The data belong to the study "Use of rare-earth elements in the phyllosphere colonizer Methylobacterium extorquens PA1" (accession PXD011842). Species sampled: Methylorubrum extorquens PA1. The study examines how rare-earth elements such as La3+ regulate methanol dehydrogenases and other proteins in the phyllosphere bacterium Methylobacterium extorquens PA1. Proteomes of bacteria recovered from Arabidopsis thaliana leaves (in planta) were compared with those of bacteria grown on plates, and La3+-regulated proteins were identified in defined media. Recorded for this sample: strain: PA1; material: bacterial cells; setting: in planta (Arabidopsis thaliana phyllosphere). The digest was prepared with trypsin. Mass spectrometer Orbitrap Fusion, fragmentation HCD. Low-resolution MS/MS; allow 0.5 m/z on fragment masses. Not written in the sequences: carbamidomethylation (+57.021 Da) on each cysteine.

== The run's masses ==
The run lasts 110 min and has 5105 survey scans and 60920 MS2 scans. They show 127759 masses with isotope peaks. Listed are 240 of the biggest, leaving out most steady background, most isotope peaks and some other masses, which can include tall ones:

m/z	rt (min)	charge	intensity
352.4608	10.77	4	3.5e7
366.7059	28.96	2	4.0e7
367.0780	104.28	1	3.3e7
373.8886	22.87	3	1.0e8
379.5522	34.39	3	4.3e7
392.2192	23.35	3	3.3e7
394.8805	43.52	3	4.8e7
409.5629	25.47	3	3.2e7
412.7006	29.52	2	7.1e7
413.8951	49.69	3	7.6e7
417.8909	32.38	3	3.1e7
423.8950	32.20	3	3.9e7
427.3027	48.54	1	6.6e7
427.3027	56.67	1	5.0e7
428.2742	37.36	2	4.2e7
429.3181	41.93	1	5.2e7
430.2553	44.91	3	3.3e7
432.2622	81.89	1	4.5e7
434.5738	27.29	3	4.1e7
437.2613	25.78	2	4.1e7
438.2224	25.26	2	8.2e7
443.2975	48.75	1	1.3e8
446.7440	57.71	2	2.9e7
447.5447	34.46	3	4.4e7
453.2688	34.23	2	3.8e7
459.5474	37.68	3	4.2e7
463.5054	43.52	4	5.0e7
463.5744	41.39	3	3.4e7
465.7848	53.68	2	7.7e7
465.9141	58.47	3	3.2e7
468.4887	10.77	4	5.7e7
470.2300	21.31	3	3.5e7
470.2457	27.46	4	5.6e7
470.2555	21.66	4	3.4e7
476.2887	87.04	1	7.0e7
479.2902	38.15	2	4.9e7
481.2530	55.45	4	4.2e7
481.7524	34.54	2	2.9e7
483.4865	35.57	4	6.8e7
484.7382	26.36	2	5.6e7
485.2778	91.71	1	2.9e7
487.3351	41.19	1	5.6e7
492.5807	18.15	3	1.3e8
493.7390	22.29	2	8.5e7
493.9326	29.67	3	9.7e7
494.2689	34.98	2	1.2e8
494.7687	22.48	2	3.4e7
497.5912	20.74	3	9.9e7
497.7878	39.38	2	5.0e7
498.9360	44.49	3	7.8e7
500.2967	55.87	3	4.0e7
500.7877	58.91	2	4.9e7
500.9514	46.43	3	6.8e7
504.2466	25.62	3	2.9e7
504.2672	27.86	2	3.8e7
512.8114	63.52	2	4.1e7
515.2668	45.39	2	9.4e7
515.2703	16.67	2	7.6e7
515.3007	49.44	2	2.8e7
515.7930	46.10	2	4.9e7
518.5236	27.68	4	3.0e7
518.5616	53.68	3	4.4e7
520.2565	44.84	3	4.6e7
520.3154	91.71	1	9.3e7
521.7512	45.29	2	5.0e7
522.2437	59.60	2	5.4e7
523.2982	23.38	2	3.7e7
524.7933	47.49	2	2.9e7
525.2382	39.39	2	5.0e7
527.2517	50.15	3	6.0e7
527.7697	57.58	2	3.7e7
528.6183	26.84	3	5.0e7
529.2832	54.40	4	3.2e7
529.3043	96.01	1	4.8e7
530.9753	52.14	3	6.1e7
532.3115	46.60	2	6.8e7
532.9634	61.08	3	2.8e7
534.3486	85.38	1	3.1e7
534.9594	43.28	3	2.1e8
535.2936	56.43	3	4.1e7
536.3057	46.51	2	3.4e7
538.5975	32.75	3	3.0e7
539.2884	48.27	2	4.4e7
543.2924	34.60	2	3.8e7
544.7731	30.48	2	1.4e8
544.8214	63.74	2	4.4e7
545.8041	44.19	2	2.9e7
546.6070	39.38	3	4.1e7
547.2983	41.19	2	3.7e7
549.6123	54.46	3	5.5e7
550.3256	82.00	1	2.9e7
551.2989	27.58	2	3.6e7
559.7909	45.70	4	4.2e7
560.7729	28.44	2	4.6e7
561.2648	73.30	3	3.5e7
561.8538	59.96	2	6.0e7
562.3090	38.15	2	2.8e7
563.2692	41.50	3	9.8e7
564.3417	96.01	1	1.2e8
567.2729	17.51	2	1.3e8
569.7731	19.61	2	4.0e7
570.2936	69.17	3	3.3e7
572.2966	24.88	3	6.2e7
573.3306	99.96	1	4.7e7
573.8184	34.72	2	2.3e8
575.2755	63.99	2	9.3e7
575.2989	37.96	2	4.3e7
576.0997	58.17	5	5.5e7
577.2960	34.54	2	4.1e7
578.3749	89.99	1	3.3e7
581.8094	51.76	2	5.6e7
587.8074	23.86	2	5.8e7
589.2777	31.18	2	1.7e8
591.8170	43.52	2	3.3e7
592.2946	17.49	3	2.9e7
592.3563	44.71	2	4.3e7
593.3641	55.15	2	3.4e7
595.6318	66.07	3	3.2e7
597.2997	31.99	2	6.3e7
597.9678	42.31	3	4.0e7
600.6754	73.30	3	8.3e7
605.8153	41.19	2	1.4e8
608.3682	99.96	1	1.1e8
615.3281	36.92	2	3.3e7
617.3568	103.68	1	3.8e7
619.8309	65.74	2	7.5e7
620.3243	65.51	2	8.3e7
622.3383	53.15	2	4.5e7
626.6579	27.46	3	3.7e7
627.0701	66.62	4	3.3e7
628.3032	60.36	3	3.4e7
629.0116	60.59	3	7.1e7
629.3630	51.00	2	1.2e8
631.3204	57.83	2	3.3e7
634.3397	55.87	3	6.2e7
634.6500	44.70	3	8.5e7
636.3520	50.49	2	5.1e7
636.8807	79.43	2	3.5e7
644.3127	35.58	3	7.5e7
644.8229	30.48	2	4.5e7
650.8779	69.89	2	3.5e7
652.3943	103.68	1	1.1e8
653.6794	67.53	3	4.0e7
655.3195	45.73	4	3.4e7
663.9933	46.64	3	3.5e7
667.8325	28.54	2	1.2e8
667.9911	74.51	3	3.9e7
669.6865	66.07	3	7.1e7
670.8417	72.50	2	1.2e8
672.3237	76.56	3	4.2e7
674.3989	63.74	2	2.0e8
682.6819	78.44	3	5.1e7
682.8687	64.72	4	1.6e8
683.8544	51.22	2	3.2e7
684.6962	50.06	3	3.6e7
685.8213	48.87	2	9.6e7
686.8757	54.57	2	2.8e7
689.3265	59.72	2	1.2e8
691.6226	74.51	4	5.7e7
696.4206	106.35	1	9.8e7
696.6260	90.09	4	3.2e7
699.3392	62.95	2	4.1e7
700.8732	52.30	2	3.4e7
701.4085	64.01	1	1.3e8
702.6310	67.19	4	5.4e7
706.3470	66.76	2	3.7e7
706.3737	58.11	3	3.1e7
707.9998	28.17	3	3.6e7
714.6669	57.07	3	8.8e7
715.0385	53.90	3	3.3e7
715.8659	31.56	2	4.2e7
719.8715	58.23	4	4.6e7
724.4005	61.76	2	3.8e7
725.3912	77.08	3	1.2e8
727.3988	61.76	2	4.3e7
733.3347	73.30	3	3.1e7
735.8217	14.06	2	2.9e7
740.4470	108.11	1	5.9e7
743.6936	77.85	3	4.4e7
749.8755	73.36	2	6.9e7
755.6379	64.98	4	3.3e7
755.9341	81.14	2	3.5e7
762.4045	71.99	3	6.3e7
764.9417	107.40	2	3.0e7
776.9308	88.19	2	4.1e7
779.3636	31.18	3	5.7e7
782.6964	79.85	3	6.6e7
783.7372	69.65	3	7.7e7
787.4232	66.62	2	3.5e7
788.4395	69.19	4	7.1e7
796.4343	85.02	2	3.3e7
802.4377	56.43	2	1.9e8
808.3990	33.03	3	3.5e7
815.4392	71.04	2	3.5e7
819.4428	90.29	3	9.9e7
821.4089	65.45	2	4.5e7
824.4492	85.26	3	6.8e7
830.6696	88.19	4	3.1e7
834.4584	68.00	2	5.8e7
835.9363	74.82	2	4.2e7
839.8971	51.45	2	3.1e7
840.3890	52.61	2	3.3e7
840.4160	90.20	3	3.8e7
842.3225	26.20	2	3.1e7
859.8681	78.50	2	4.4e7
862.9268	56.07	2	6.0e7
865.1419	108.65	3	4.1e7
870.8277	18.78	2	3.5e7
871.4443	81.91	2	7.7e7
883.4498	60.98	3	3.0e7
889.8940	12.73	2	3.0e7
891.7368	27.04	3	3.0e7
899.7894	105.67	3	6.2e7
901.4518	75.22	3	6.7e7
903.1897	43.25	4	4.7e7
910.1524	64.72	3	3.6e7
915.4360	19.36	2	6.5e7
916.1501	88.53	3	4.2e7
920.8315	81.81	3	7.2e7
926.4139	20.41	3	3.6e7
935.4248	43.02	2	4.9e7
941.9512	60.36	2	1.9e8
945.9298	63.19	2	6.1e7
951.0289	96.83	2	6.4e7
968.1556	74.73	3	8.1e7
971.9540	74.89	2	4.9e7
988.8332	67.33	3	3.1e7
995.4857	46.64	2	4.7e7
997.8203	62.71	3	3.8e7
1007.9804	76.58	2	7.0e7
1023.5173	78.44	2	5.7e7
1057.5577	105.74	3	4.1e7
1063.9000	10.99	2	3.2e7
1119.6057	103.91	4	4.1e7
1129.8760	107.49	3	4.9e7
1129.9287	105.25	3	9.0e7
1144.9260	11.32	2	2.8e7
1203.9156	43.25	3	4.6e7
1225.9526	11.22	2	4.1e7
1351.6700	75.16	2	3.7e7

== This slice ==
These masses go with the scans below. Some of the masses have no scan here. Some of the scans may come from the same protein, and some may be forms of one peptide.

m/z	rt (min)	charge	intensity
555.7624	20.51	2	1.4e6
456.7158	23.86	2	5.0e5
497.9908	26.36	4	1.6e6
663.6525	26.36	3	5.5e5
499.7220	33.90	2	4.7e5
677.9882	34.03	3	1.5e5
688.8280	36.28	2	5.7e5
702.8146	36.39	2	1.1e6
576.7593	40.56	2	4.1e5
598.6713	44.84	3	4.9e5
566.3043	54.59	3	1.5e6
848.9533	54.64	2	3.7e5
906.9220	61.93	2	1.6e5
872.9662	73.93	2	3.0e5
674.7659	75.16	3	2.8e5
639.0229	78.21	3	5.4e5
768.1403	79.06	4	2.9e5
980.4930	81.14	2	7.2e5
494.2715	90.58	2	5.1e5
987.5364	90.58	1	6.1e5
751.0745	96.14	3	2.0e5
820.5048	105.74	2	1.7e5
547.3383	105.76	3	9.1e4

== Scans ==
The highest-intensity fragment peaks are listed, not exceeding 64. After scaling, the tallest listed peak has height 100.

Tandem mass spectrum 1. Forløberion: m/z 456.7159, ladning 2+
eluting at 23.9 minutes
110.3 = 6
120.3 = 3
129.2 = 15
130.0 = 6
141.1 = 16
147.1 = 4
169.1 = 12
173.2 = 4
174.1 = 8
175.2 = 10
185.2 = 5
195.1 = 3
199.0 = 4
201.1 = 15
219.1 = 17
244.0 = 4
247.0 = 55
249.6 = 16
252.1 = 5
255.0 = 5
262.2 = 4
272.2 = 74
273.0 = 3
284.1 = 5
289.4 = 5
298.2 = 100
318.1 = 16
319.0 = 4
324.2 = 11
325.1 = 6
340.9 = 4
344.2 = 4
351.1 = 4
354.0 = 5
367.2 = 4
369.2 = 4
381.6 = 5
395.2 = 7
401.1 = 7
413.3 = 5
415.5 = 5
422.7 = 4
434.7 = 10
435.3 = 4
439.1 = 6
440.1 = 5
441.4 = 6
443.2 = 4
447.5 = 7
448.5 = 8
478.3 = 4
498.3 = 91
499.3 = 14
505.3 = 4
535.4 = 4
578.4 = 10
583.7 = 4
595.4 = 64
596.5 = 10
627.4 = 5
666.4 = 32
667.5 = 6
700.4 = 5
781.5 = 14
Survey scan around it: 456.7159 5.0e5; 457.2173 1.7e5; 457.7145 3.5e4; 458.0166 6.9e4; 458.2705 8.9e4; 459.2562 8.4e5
Assignments:
* 175.2 = y1
* 219.1 = a2
* 247.0 = b2
* 249.6 = y4++
* 272.2 = y2
* 298.2 = y5++
* 318.1 = b3
* 401.1 = y3
* 498.3 = y4
* 499.3 = y4 13C
* 578.4 = y5-NH3
* 595.4 = y5
* 596.5 = y5 13C
* 666.4 = y6
* 667.5 = y6 13C
* 781.5 = y7
Proposed peptide: MDAPPEPR - 99%
Source protein: Short-chain fatty acid transporter (ScFAT family) (atoE, A0A2N9ARZ3, Methylorubrum extorquens)

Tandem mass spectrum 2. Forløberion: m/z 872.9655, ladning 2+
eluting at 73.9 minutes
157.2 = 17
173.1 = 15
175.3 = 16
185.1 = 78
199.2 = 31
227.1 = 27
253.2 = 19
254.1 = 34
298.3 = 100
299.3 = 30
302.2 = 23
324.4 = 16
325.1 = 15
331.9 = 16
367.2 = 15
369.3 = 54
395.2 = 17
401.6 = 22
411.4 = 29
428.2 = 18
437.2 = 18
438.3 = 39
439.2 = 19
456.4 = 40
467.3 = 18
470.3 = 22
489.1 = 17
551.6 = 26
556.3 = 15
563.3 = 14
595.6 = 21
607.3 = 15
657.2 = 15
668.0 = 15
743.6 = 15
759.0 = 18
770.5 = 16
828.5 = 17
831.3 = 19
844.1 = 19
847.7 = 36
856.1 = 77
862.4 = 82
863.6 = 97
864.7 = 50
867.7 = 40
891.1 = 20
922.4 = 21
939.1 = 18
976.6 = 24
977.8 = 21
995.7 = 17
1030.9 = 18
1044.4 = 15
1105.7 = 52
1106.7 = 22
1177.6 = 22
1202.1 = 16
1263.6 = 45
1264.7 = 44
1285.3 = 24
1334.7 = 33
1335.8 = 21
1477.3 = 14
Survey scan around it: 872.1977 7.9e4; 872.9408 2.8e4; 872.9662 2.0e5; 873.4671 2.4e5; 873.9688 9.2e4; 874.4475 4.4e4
Assignments:
* 157.2 = a2
* 175.3 = y1
* 185.1 = b2
* 298.3 = b3
* 395.2 = y3
* 411.4 = b4
* 489.1 = y9++
* 668.0 = y13++
* 862.4 = y8
* 863.6 = precursor-H2O++
* 976.6 = y9
* 1105.7 = y10
* 1106.7 = y10 13C
* 1263.6 = y12
* 1264.7 = y12 13C
* 1334.7 = y13
* 1335.8 = y13 13C
Proposed peptide: ALLLASAENPDALAGYR - 99%
Source protein: Putative transcriptional regulator, TetR family (TK0001_1089, A0A2N9AJZ3, Methylorubrum extorquens)

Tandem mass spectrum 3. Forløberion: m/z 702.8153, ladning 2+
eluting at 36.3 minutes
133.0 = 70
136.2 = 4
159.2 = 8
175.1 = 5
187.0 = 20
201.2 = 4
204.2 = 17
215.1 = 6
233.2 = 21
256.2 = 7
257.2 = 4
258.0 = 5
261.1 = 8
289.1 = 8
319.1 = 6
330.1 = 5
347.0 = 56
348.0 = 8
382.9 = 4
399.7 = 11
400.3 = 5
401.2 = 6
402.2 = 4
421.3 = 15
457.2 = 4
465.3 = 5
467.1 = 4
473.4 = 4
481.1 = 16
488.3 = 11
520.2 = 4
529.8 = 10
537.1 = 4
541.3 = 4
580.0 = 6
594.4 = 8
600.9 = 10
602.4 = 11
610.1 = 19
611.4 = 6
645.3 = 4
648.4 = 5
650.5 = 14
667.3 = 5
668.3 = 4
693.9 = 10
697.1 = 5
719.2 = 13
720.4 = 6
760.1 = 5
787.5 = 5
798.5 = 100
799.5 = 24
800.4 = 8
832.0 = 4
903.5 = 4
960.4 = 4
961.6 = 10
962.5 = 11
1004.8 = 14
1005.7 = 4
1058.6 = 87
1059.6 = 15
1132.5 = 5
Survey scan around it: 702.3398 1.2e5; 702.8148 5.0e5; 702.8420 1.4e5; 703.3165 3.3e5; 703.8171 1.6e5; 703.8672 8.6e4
Assignments:
* 136.2 = Imm-Y
* 159.2 = a2
* 175.1 = y1
* 187.0 = b2
* 319.1 = a3
* 347.0 = b3
* 399.7 = y7++
* 401.2 = y3
* 488.3 = y4
* 529.8 = y9++
* 600.9 = y10-H2O++
* 602.4 = y5
* 610.1 = y10++
* 693.9 = precursor-H2O++
* 798.5 = y7
* 799.5 = y7 13C
* 961.6 = y8
* 1058.6 = y9
* 1059.6 = y9 13C
Proposed peptide: DACPYPVNSPER - 99%
Source protein: Ribosome modulation factor (KEC54_04480, A0AAX3WKC5, Methylorubrum extorquens)

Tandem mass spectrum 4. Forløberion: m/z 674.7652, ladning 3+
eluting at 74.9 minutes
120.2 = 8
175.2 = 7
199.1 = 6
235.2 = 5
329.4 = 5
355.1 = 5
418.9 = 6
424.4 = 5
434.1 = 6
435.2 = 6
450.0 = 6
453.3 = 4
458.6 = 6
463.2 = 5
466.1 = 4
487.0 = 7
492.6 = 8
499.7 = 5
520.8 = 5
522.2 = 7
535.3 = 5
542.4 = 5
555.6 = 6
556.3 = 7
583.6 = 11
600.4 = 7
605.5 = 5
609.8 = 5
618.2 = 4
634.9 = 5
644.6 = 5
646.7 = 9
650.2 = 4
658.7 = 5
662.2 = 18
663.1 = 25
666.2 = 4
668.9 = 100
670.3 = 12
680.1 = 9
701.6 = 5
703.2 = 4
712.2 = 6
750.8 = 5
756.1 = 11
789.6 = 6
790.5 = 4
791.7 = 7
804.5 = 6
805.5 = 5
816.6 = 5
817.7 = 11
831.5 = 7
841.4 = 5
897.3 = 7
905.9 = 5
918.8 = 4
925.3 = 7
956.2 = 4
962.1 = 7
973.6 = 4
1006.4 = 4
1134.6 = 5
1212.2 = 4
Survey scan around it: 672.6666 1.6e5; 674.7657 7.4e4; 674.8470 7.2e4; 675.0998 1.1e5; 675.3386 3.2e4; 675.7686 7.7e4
Assignments: no assignments
Proposed peptide: unidentified

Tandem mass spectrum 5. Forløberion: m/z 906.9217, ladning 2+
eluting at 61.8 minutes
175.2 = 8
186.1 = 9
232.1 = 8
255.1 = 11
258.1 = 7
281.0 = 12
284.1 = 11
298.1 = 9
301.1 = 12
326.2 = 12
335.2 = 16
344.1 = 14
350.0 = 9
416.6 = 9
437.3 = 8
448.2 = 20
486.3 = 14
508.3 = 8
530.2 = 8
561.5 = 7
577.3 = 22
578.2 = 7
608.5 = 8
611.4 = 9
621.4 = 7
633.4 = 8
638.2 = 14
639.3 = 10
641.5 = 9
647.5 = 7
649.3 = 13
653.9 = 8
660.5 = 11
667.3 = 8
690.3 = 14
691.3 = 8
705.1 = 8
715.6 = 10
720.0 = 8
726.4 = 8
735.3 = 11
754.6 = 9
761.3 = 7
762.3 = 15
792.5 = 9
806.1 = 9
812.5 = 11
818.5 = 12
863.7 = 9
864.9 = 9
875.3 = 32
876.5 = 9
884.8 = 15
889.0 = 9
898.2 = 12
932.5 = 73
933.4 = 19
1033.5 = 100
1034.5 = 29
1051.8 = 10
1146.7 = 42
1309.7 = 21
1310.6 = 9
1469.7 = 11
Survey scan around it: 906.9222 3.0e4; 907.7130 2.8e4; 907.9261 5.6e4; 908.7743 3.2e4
Assignments:
* 175.2 = y1
* 186.1 = b3
* 255.1 = b4-H2O
* 326.2 = b5-H2O
* 335.2 = y2
* 344.1 = b5
* 448.2 = y3
* 486.3 = b6-H2O
* 508.3 = y10-H2O++
* 577.3 = y4
* 578.2 = y4 13C
* 649.3 = b7-H2O
* 667.3 = b7
* 690.3 = y5
* 726.4 = y13-H2O++
* 735.3 = y13++
* 761.3 = y6
* 762.3 = b8-H2O
* 818.5 = y7
* 875.3 = y8
* 876.5 = y8 13C
* 898.2 = precursor-H2O++
* 932.5 = y9
* 933.4 = y9 13C
* 1033.5 = y10
* 1034.5 = y10 13C
* 1146.7 = y11
* 1309.7 = y12
* 1310.6 = y12 13C
* 1469.7 = y13
Proposed peptide: GGASACYLTGGGALEICR - 99%
Source protein: Uncharacterized protein (KEC54_14300, A0AAX3W9R1, Methylorubrum extorquens)

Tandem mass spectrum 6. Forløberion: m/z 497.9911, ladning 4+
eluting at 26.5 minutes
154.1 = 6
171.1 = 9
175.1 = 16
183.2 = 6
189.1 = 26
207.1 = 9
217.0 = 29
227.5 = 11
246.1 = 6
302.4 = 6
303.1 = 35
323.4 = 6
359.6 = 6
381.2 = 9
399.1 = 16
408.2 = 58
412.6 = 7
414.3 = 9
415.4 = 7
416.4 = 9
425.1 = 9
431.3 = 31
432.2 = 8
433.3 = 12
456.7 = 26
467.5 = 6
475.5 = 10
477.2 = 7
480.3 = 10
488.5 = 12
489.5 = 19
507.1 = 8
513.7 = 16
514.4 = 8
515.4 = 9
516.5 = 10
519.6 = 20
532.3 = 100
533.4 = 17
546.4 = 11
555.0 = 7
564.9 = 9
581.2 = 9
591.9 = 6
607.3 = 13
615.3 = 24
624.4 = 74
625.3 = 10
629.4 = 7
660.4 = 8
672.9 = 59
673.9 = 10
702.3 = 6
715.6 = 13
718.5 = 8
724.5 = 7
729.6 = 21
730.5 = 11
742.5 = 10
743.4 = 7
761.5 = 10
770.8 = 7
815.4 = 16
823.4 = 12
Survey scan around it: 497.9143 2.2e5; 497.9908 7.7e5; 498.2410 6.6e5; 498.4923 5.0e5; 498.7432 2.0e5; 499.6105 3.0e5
Assignments:
* 175.1 = y1
* 189.1 = a2
* 217.0 = b2
* 246.1 = y2
* 303.1 = y3
* 323.4 = y6++
* 414.3 = y4-NH3
* 431.3 = y4
* 432.2 = y4 13C
* 433.3 = b4
* 532.3 = y5
* 533.4 = y5 13C
* 624.4 = b11++
* 672.9 = b12++
* 724.5 = y7-H2O
* 729.6 = b13++
* 742.5 = y7
* 823.4 = b7
Proposed peptide: SETDPHRPPDDPITQGAR - 99%
Source protein: Ribosome modulation factor (KEC54_04480, A0AAX3WKC5, Methylorubrum extorquens)

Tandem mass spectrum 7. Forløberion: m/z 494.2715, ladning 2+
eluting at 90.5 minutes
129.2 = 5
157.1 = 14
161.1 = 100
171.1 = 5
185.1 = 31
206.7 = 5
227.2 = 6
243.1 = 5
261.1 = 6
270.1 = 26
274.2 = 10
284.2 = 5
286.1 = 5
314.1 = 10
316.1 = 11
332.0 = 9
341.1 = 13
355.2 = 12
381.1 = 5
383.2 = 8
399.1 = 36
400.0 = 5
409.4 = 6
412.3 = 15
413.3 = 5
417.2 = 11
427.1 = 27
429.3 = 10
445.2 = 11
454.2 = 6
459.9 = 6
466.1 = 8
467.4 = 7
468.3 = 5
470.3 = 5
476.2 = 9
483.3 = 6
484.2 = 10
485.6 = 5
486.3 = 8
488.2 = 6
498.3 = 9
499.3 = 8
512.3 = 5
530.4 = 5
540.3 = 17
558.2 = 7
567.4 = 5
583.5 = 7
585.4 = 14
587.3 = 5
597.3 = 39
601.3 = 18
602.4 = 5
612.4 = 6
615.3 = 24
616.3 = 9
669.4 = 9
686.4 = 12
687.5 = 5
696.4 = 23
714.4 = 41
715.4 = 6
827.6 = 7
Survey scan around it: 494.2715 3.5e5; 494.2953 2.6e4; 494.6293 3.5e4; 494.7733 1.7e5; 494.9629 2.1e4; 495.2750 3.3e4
Assignments:
* 161.1 = y2
* 274.2 = y3
* 314.1 = b3-H2O
* 332.0 = b3
* 355.2 = y4-H2O
* 417.2 = a4
* 427.1 = b4-H2O
* 445.2 = b4
* 540.3 = b5-H2O
* 558.2 = b5
* 587.3 = a6
* 597.3 = b6-H2O
* 615.3 = b6
* 616.3 = b6 13C
* 686.4 = a7
* 696.4 = b7-H2O
* 714.4 = b7
* 715.4 = b7 13C
* 827.6 = b8
Proposed peptide: ESDILGVIAA - 99%
Source protein: Co-chaperonin GroES (groES, A0AAX3WAG7, Methylorubrum extorquens)

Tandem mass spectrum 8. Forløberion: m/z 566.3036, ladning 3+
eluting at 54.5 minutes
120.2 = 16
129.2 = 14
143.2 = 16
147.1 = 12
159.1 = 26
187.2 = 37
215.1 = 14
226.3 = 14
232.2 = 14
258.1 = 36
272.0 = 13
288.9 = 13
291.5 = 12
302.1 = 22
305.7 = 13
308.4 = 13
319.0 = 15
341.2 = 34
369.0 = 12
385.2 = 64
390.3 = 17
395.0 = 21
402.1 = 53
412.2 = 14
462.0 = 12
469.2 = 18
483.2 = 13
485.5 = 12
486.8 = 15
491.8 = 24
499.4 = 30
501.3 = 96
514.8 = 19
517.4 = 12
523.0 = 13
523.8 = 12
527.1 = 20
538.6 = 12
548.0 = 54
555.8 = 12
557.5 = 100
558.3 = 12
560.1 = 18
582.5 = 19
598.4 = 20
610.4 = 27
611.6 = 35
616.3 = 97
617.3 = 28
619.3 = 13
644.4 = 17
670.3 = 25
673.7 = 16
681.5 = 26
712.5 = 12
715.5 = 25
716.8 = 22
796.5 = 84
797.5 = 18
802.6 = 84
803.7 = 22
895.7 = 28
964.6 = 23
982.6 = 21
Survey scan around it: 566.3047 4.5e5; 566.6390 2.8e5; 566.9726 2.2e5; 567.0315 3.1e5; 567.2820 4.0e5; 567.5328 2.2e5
Assignments:
* 129.2 = a1
* 232.2 = y2
* 305.7 = b5++
* 341.2 = b6++
* 385.2 = b3
* 402.1 = y4 or y8++
* 491.8 = b9++
* 501.3 = y5
* 610.4 = b5
* 616.3 = y6
* 617.3 = y6 13C
* 681.5 = b6
* 715.5 = y7
* 796.5 = b7
* 797.5 = b7 13C
* 802.6 = y8
* 803.7 = y8 13C
* 895.7 = b8
* 982.6 = b9
Proposed peptide: RLDPQADVSVDVGLGR - 99%
Source protein: Heavy metal transporter (BK022_06545, A0A1S1PBE3, Methylorubrum extorquens)

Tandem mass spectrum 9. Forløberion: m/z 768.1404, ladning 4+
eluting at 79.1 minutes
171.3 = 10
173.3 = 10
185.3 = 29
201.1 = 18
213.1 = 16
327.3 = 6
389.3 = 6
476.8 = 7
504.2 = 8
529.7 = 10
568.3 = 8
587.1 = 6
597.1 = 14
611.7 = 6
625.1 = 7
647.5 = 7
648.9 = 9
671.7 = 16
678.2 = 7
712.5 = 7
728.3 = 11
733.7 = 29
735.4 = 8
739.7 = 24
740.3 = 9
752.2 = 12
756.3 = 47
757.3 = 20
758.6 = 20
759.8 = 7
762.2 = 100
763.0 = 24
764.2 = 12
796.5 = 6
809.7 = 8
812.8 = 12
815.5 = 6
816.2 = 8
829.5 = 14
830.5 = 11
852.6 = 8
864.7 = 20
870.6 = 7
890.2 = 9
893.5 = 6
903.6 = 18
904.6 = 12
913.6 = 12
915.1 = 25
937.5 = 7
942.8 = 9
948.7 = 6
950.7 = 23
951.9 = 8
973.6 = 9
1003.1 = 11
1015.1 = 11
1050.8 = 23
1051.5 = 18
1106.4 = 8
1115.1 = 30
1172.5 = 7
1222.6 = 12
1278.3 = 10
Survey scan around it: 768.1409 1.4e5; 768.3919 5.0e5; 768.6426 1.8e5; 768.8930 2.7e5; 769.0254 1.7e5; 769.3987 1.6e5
Assignments:
* 185.3 = a2
* 213.1 = b2
* 597.1 = y11++
* 728.3 = b7
* 864.7 = y16++
* 915.1 = y17++
* 950.7 = y18++
* 1015.1 = y19++
* 1050.8 = y20++
* 1115.1 = y21++
* 1222.6 = y23++
Proposed peptide: IVTALETLEAEATGPFHPDAPKEAGTFEK - 90%
Source protein: coproporphyrinogen oxidase (hemF, A0A2N9AY61, Methylorubrum extorquens)

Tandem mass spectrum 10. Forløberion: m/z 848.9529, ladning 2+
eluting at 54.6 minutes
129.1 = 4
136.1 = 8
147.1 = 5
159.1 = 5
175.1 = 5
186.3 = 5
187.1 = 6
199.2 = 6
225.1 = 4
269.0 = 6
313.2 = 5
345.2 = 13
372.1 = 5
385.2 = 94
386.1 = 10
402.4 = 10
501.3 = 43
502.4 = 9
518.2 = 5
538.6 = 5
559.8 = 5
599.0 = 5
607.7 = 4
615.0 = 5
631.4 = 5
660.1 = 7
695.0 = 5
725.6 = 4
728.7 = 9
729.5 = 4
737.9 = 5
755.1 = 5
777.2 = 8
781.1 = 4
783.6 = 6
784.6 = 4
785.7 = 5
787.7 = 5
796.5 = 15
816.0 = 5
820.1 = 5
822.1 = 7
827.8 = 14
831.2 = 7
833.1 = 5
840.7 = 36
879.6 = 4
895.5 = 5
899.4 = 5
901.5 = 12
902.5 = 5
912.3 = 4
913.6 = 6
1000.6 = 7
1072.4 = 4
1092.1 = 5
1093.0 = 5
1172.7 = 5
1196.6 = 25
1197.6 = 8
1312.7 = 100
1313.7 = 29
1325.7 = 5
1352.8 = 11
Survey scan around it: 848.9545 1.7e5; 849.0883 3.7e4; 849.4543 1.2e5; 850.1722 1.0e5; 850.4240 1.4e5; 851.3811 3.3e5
The same neutral mass as scan 8, at another charge and at about the same time. Recurring here: that scan's b3, b7, b8 and y5.
Assignments:
* 129.1 = a1
* 175.1 = y1
* 345.2 = y3
* 385.2 = b3
* 386.1 = b3 13C
* 402.4 = y4
* 501.3 = y5
* 502.4 = y5 13C
* 796.5 = b7
* 895.5 = b8
* 901.5 = y9
* 902.5 = y9 13C
* 1196.6 = b11
* 1197.6 = b11 13C
* 1312.7 = y13
* 1313.7 = y13 13C
* 1352.8 = b13
Proposed peptide: RLDPQADVSVDVGLGR - 90%
Source protein: Heavy metal transporter (BK022_06545, A0A1S1PBE3, Methylorubrum extorquens)

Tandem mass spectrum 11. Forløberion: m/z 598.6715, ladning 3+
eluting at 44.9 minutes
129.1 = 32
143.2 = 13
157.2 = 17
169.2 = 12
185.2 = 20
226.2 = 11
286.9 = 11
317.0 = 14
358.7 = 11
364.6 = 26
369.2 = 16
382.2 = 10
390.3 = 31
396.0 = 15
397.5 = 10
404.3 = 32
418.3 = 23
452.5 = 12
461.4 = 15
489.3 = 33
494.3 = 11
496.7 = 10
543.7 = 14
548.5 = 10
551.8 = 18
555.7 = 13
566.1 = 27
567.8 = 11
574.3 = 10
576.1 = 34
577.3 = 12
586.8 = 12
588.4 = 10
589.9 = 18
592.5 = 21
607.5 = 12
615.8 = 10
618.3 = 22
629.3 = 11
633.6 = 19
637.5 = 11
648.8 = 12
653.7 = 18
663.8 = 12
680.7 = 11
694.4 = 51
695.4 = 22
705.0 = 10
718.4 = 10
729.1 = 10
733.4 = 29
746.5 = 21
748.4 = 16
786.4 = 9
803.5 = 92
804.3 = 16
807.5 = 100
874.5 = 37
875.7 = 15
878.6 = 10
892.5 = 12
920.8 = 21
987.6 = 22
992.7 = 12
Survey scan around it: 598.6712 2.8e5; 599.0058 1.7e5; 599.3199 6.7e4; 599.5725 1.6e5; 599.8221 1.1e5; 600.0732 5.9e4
Assignments:
* 129.1 = b2++
* 157.2 = y1-H2O
* 404.3 = b8++
* 418.3 = y4
* 489.3 = y5
* 494.3 = y10++
* 496.7 = b10++
* 618.3 = y6
* 637.5 = b6
* 653.7 = b13++
* 694.4 = b7
* 695.4 = b7 13C
* 746.5 = y7
* 786.4 = y8-NH3
* 803.5 = y8
* 804.3 = y8 13C
* 807.5 = b8
* 874.5 = y9
* 987.6 = y10
Proposed peptide: VRNPGIGIIAGQEATAAR - 99%
Source protein: Trypsin-like peptidase domain-containing protein (KEC54_27350, A0AAX3WHE2, Methylorubrum extorquens)

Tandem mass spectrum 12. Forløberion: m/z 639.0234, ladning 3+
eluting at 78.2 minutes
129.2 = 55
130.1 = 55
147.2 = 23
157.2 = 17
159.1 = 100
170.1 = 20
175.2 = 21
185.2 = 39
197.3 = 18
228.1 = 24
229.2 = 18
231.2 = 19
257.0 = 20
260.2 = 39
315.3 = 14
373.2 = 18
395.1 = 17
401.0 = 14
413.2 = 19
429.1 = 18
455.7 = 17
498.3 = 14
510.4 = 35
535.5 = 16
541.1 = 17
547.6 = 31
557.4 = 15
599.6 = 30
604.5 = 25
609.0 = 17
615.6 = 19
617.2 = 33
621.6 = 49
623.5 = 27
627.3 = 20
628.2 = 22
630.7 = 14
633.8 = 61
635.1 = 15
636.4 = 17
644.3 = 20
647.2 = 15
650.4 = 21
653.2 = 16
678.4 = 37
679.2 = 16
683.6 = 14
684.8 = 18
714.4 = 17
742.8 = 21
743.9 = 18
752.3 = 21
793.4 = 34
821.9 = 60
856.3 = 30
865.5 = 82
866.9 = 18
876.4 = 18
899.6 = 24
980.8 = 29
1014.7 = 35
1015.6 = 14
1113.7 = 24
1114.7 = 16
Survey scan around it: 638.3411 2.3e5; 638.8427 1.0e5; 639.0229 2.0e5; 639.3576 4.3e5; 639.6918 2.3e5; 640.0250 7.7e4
Assignments:
* 129.2 = y1-H2O
* 147.2 = y1
* 159.1 = Imm-W
* 260.2 = y2
* 373.2 = y3
* 557.4 = y10++
* 599.6 = y5
* 621.6 = y11++
* 714.4 = y6
* 742.8 = y13++
* 793.4 = y14++
* 821.9 = y15++
* 865.5 = y16++
* 899.6 = y8
* 1014.7 = y9
* 1015.6 = y9 13C
* 1113.7 = y10
* 1114.7 = y10 13C
Proposed peptide: WSGTEIKVDGQDLLILK - 99%
Source protein: Co-chaperonin GroES (groES, A0AAX3WAG7, Methylorubrum extorquens)

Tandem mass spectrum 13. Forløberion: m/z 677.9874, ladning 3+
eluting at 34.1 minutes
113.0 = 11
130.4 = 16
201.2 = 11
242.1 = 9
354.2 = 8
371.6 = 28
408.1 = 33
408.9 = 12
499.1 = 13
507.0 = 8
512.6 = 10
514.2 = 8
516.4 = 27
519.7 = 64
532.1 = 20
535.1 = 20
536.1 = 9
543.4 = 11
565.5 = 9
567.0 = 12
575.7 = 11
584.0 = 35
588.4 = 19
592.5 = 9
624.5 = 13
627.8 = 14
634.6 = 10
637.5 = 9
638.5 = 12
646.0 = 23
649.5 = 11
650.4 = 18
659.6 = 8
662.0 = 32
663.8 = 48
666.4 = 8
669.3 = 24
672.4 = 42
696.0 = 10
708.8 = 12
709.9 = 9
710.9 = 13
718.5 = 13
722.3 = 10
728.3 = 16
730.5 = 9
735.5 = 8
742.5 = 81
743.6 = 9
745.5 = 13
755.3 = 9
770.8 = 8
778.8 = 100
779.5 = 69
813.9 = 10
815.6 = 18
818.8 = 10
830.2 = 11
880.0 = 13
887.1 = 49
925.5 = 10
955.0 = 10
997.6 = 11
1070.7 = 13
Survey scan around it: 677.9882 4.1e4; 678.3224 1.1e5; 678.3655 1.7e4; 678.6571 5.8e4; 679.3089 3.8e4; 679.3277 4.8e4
Against scan 6, the neutral mass is about 43.01 Da heavier. Shared peaks include that scan's y5 and y7. Moved by the same mass, divided by the ion's charge: that scan's b11++ to 646.0.
Assignments:
* 242.1 = b2-H2O
* 514.2 = y5-H2O
* 519.7 = y14+++
* 532.1 = y5
* 584.0 = y11++
* 588.4 = b10++
* 646.0 = b11++
* 662.0 = y12++
* 672.4 = precursor-H2O+++
* 730.5 = y13++
* 742.5 = y7
* 743.6 = y7 13C
* 778.8 = y14++
* 887.1 = y16++
Proposed peptide: [Carbamyl]-SETDPHRPPDDPITQGAR - 85%
Source protein: Ribosome modulation factor (KEC54_04480, A0AAX3WKC5, Methylorubrum extorquens)

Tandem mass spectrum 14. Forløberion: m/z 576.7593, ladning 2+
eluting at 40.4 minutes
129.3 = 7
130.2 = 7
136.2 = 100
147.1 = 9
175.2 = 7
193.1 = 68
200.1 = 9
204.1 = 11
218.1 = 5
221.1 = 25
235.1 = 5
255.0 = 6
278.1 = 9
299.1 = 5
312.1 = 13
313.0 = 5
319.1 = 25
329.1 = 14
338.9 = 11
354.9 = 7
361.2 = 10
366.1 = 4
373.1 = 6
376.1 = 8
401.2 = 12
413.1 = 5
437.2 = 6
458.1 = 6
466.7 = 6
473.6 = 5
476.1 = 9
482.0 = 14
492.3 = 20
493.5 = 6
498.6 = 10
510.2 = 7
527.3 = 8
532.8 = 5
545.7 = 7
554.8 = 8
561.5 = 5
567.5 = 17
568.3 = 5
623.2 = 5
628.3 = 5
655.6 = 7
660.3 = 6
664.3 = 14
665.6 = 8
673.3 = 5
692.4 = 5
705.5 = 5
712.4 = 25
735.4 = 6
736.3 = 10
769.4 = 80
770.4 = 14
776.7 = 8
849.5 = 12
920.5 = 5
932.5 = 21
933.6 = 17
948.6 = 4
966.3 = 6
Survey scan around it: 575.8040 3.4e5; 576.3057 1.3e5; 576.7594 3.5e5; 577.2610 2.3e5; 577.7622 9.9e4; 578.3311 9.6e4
Assignments:
* 136.2 = Imm-Y
* 175.2 = y1
* 193.1 = a2
* 204.1 = b2-NH3
* 221.1 = b2
* 312.1 = y3-NH3
* 366.1 = b3-H2O
* 492.3 = y4
* 493.5 = y4 13C
* 712.4 = y6
* 769.4 = y7
* 770.4 = y7 13C
* 932.5 = y8
Proposed peptide: GYYGGYYGPR - 99%
Source protein: Transmembrane protein (KEC54_04510, A0AAX3WGZ8, Methylorubrum extorquens)

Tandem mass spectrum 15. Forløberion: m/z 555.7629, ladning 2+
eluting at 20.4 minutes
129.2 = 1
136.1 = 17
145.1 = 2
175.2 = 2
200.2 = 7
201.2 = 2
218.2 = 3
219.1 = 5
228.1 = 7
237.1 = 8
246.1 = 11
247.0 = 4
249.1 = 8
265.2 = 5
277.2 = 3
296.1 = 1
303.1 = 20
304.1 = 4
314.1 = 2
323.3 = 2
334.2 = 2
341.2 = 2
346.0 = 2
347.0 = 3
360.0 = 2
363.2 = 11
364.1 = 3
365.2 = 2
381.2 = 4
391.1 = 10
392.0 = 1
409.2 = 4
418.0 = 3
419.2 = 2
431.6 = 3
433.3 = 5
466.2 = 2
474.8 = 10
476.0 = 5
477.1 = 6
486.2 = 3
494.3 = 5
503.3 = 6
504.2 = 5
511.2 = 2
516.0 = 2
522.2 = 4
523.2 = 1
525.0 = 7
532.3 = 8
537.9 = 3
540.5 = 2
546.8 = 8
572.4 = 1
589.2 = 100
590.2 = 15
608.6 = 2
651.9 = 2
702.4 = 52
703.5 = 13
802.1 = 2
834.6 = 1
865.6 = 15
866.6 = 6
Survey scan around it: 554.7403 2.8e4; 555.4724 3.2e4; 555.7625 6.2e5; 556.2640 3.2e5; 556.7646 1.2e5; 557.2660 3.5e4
Assignments:
* 136.1 = Imm-Y
* 145.1 = b2
* 175.2 = y1
* 218.2 = a3
* 246.1 = b3 or y2
* 303.1 = y3
* 381.2 = a4
* 391.1 = b4-H2O
* 392.0 = b4-H2O 13C
* 409.2 = b4
* 474.8 = y9-H2O++
* 494.3 = a5
* 522.2 = b5
* 523.2 = b5 13C
* 532.3 = y5
* 546.8 = precursor-H2O++
* 589.2 = y6
* 590.2 = y6 13C
* 702.4 = y7
* 703.5 = y7 13C
* 865.6 = y8 or b9
Proposed peptide: SGTYLGNDGAR - 99%
Source protein: Lectin-like protein BA14k (KEC54_14135, A0AAX3WA32, Methylorubrum extorquens)

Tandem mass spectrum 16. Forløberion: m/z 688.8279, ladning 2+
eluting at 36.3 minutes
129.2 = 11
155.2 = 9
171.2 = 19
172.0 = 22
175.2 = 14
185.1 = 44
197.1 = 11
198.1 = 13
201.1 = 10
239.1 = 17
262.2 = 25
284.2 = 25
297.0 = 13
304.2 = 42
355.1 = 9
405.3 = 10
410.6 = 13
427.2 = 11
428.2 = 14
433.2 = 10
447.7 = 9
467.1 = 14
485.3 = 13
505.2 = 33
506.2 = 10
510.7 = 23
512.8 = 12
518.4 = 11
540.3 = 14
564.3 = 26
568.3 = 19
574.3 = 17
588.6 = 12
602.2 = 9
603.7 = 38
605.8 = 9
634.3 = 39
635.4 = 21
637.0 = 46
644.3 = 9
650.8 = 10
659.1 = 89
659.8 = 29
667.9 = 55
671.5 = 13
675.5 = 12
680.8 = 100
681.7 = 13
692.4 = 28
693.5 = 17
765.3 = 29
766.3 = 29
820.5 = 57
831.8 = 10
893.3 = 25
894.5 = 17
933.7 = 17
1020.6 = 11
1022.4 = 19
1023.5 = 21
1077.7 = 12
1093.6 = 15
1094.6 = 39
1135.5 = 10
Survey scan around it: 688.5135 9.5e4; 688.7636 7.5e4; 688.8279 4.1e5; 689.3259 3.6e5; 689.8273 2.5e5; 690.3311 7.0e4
Assignments:
* 175.2 = y1
* 185.1 = b2
* 262.2 = y2
* 284.2 = b3
* 355.1 = b4
* 505.2 = y5
* 506.2 = y5 13C
* 634.3 = y6
* 635.4 = y6 13C
* 765.3 = y7
* 893.3 = y8
* 894.5 = y8 13C
* 1022.4 = y9
* 1093.6 = y10
Proposed peptide: LAVAEQMEGGESR - 99%
Source protein: Hsp33 family molecular chaperone (BK022_00675, A0A1S1P5E0, Methylorubrum extorquens)

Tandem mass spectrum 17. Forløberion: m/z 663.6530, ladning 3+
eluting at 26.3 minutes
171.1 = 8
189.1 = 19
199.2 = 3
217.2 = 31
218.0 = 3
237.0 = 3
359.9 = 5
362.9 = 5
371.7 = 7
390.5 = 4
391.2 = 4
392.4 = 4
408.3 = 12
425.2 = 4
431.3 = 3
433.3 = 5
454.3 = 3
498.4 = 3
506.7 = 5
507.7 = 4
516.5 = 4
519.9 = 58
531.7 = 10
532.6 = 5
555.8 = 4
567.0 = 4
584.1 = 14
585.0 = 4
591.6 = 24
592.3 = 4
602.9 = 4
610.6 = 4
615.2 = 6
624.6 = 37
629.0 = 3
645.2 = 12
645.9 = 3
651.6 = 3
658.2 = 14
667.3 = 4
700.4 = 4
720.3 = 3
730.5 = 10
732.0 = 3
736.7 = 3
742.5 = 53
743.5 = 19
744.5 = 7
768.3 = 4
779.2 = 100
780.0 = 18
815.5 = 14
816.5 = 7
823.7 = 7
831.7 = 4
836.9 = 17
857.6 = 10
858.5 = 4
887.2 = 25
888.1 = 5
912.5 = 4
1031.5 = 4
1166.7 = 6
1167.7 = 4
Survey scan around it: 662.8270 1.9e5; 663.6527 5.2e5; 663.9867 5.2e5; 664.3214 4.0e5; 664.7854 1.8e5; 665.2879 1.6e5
Same neutral mass as scan 6, in a different charge state and at about the same time. The peaks in common include scan 6's b2, b4, b11++, y4 and y7.
Assignments:
* 189.1 = a2
* 199.2 = b2-H2O
* 217.2 = b2
* 431.3 = y4
* 433.3 = b4
* 519.9 = y14+++
* 567.0 = b10++
* 584.1 = y11++
* 624.6 = b11++
* 645.2 = y6
* 667.3 = b6
* 730.5 = y13++
* 742.5 = y7
* 743.5 = y7 13C
* 779.2 = y14++
* 836.9 = y15++
* 857.6 = y8
* 858.5 = y8 13C
* 887.2 = y16++
* 1166.7 = y11
* 1167.7 = y11 13C
Proposed peptide: SETDPHRPPDDPITQGAR - 99%
Source protein: Ribosome modulation factor (KEC54_04480, A0AAX3WKC5, Methylorubrum extorquens)

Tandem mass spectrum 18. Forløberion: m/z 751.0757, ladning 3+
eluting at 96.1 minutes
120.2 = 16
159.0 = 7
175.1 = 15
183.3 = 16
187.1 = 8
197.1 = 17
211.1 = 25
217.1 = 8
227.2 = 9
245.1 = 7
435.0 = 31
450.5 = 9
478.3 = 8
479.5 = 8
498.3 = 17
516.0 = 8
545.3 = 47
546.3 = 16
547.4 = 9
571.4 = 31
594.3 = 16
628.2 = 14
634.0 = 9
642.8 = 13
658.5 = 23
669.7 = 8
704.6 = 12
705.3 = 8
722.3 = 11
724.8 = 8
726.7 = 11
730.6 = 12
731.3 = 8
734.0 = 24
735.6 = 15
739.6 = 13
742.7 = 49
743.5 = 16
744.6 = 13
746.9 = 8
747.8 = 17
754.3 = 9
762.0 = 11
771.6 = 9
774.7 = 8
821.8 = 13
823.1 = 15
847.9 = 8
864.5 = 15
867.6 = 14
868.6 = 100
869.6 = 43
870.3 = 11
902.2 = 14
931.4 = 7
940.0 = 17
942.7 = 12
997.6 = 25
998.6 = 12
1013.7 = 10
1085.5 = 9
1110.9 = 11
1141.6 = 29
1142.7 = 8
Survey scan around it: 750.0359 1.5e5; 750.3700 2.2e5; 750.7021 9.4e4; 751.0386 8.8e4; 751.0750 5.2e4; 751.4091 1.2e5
Assignments:
* 120.2 = Imm-F
* 175.1 = y1
* 187.1 = a2
* 197.1 = b2-H2O
* 245.1 = y4++
* 435.0 = y8++
* 498.3 = b10-H2O++
* 545.3 = y5
* 546.3 = y5 13C
* 571.4 = b11++
* 628.2 = b12++
* 658.5 = y6
* 771.6 = y7
* 868.6 = y8
* 869.6 = y8 13C
* 997.6 = y9
* 998.6 = y9 13C
* 1013.7 = b10
* 1141.6 = b11
* 1142.7 = b11 13C
Proposed peptide: TLGFHDLSAAQIEPLLGALER - 99%
Source protein: Putative transcriptional regulator, TetR family (TK0001_1089, A0A2N9AJZ3, Methylorubrum extorquens)

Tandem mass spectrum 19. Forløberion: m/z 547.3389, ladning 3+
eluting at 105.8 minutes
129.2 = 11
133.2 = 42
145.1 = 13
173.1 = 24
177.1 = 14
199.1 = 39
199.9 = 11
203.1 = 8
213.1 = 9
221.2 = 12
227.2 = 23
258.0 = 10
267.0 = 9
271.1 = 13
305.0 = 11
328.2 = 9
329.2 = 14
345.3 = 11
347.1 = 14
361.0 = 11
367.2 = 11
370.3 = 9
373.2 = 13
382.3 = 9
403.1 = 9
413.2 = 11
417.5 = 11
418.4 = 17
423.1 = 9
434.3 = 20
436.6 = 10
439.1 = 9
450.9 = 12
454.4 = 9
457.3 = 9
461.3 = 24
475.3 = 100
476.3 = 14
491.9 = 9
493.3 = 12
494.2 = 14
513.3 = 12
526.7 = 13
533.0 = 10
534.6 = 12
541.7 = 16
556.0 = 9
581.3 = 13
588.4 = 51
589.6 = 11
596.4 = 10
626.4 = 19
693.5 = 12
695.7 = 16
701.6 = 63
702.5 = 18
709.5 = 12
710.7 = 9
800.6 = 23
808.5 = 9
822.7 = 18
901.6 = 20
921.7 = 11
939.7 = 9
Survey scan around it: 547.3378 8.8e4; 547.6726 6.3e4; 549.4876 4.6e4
Assignments:
* 199.1 = a2
* 227.2 = b2
* 347.1 = y3
* 370.3 = b8++
* 413.2 = b4
* 418.4 = y4
* 457.3 = y5-H2O
* 475.3 = y5
* 476.3 = y5 13C
* 541.7 = precursor-H2O+++
* 588.4 = y6
* 589.6 = y6 13C
* 626.4 = b7
* 701.6 = y7
* 702.5 = y7 13C
* 800.6 = y8
* 901.6 = y9
* 939.7 = b10
Proposed peptide: LIGEAAALTVLLGASLK - 99%
Source protein: Hsp33 family molecular chaperone (BK022_00675, A0A1S1P5E0, Methylorubrum extorquens)

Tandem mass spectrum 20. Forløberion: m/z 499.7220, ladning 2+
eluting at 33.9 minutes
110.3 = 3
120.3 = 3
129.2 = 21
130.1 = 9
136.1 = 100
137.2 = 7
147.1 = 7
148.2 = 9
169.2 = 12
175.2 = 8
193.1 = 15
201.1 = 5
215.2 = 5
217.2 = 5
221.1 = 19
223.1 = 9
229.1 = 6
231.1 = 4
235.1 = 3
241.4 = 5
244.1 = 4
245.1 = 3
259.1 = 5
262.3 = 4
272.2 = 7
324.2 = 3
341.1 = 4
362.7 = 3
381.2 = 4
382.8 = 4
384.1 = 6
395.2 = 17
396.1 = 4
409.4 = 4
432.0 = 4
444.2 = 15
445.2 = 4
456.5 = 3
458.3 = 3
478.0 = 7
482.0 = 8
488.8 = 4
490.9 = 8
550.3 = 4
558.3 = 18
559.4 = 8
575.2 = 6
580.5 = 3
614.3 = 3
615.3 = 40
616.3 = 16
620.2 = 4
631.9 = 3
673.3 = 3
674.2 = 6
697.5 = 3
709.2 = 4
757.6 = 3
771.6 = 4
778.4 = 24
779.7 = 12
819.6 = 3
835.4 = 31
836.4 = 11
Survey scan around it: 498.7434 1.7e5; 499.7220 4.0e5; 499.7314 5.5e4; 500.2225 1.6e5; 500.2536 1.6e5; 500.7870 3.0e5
Assignments:
* 175.2 = y1
* 193.1 = a2
* 221.1 = b2
* 395.2 = y3
* 396.1 = y3 13C
* 490.9 = precursor-H2O++
* 558.3 = y4
* 559.4 = y4 13C
* 615.3 = y5
* 616.3 = y5 13C
* 778.4 = y6
* 835.4 = y7
* 836.4 = y7 13C
Proposed peptide: YGYGYGYR - 99%
Source protein: Transmembrane protein (KEC54_04510, A0AAX3WGZ8, Methylorubrum extorquens)

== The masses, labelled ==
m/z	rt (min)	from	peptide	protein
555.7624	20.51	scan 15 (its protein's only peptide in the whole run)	SGTYLGNDGAR	Lectin-like protein BA14k (A0AAX3WA32) (rests on one peptide)
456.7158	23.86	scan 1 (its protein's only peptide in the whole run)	MDAPPEPR	atoE (rests on one peptide)
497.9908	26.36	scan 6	SETDPHRPPDDPITQGAR	Ribosome modulation factor (A0AAX3WKC5)
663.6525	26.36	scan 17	SETDPHRPPDDPITQGAR	Ribosome modulation factor (A0AAX3WKC5)
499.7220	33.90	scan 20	YGYGYGYR	Transmembrane protein (A0AAX3WGZ8)
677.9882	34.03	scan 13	[Carbamyl]-SETDPHRPPDDPITQGAR	Ribosome modulation factor (A0AAX3WKC5)
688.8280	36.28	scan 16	LAVAEQMEGGESR	Hsp33 family molecular chaperone (A0A1S1P5E0)
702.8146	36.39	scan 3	DACPYPVNSPER	Ribosome modulation factor (A0AAX3WKC5)
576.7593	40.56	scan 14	GYYGGYYGPR	Transmembrane protein (A0AAX3WGZ8)
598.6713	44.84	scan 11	VRNPGIGIIAGQEATAAR	Trypsin-like peptidase domain-containing protein (A0AAX3WHE2)
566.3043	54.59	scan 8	RLDPQADVSVDVGLGR	Heavy metal transporter (A0A1S1PBE3)
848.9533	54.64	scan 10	RLDPQADVSVDVGLGR	Heavy metal transporter (A0A1S1PBE3)
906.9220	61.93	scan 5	GGASACYLTGGGALEICR	Uncharacterized protein (A0AAX3W9R1)
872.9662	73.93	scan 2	ALLLASAENPDALAGYR	Putative transcriptional regulator, TetR family (A0A2N9AJZ3)
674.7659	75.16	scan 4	not assigned	-
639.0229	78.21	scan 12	WSGTEIKVDGQDLLILK	groES
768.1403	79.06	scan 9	IVTALETLEAEATGPFHPDAPKEAGTFEK	hemF
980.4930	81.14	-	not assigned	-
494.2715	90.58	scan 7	ESDILGVIAA	groES
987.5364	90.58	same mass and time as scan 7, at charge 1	ESDILGVIAA	groES
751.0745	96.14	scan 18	TLGFHDLSAAQIEPLLGALER	Putative transcriptional regulator, TetR family (A0A2N9AJZ3)
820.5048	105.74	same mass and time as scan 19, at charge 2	LIGEAAALTVLLGASLK	Hsp33 family molecular chaperone (A0A1S1P5E0)
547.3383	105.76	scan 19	LIGEAAALTVLLGASLK	Hsp33 family molecular chaperone (A0A1S1P5E0)

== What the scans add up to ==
- Scans 2 and 18: 2 peptides of Putative transcriptional regulator, TetR family (TK0001_1089, A0A2N9AJZ3, Methylorubrum extorquens). These scans cover residues 109-125 and 160-180 of its 186 residues.
- Scans 3, 6, 13 and 17: 2 peptides of Ribosome modulation factor (KEC54_04480, A0AAX3WKC5, Methylorubrum extorquens). These scans cover residues 2-19 and 28-39 of its 62 residues.
- Scans 7 and 12: 2 peptides of Co-chaperonin GroES (groES, A0AAX3WAG7, Methylorubrum extorquens). These scans cover residues 70-96 of its 96 residues.
- Scans 14 and 20: 2 peptides of Transmembrane protein (KEC54_04510, A0AAX3WGZ8, Methylorubrum extorquens). These scans cover residues 52-69 of its 136 residues.
- Scans 16 and 19: 2 peptides of Hsp33 family molecular chaperone (BK022_00675, A0A1S1P5E0, Methylorubrum extorquens). These scans cover residues 57-73 and 174-186 of its 335 residues.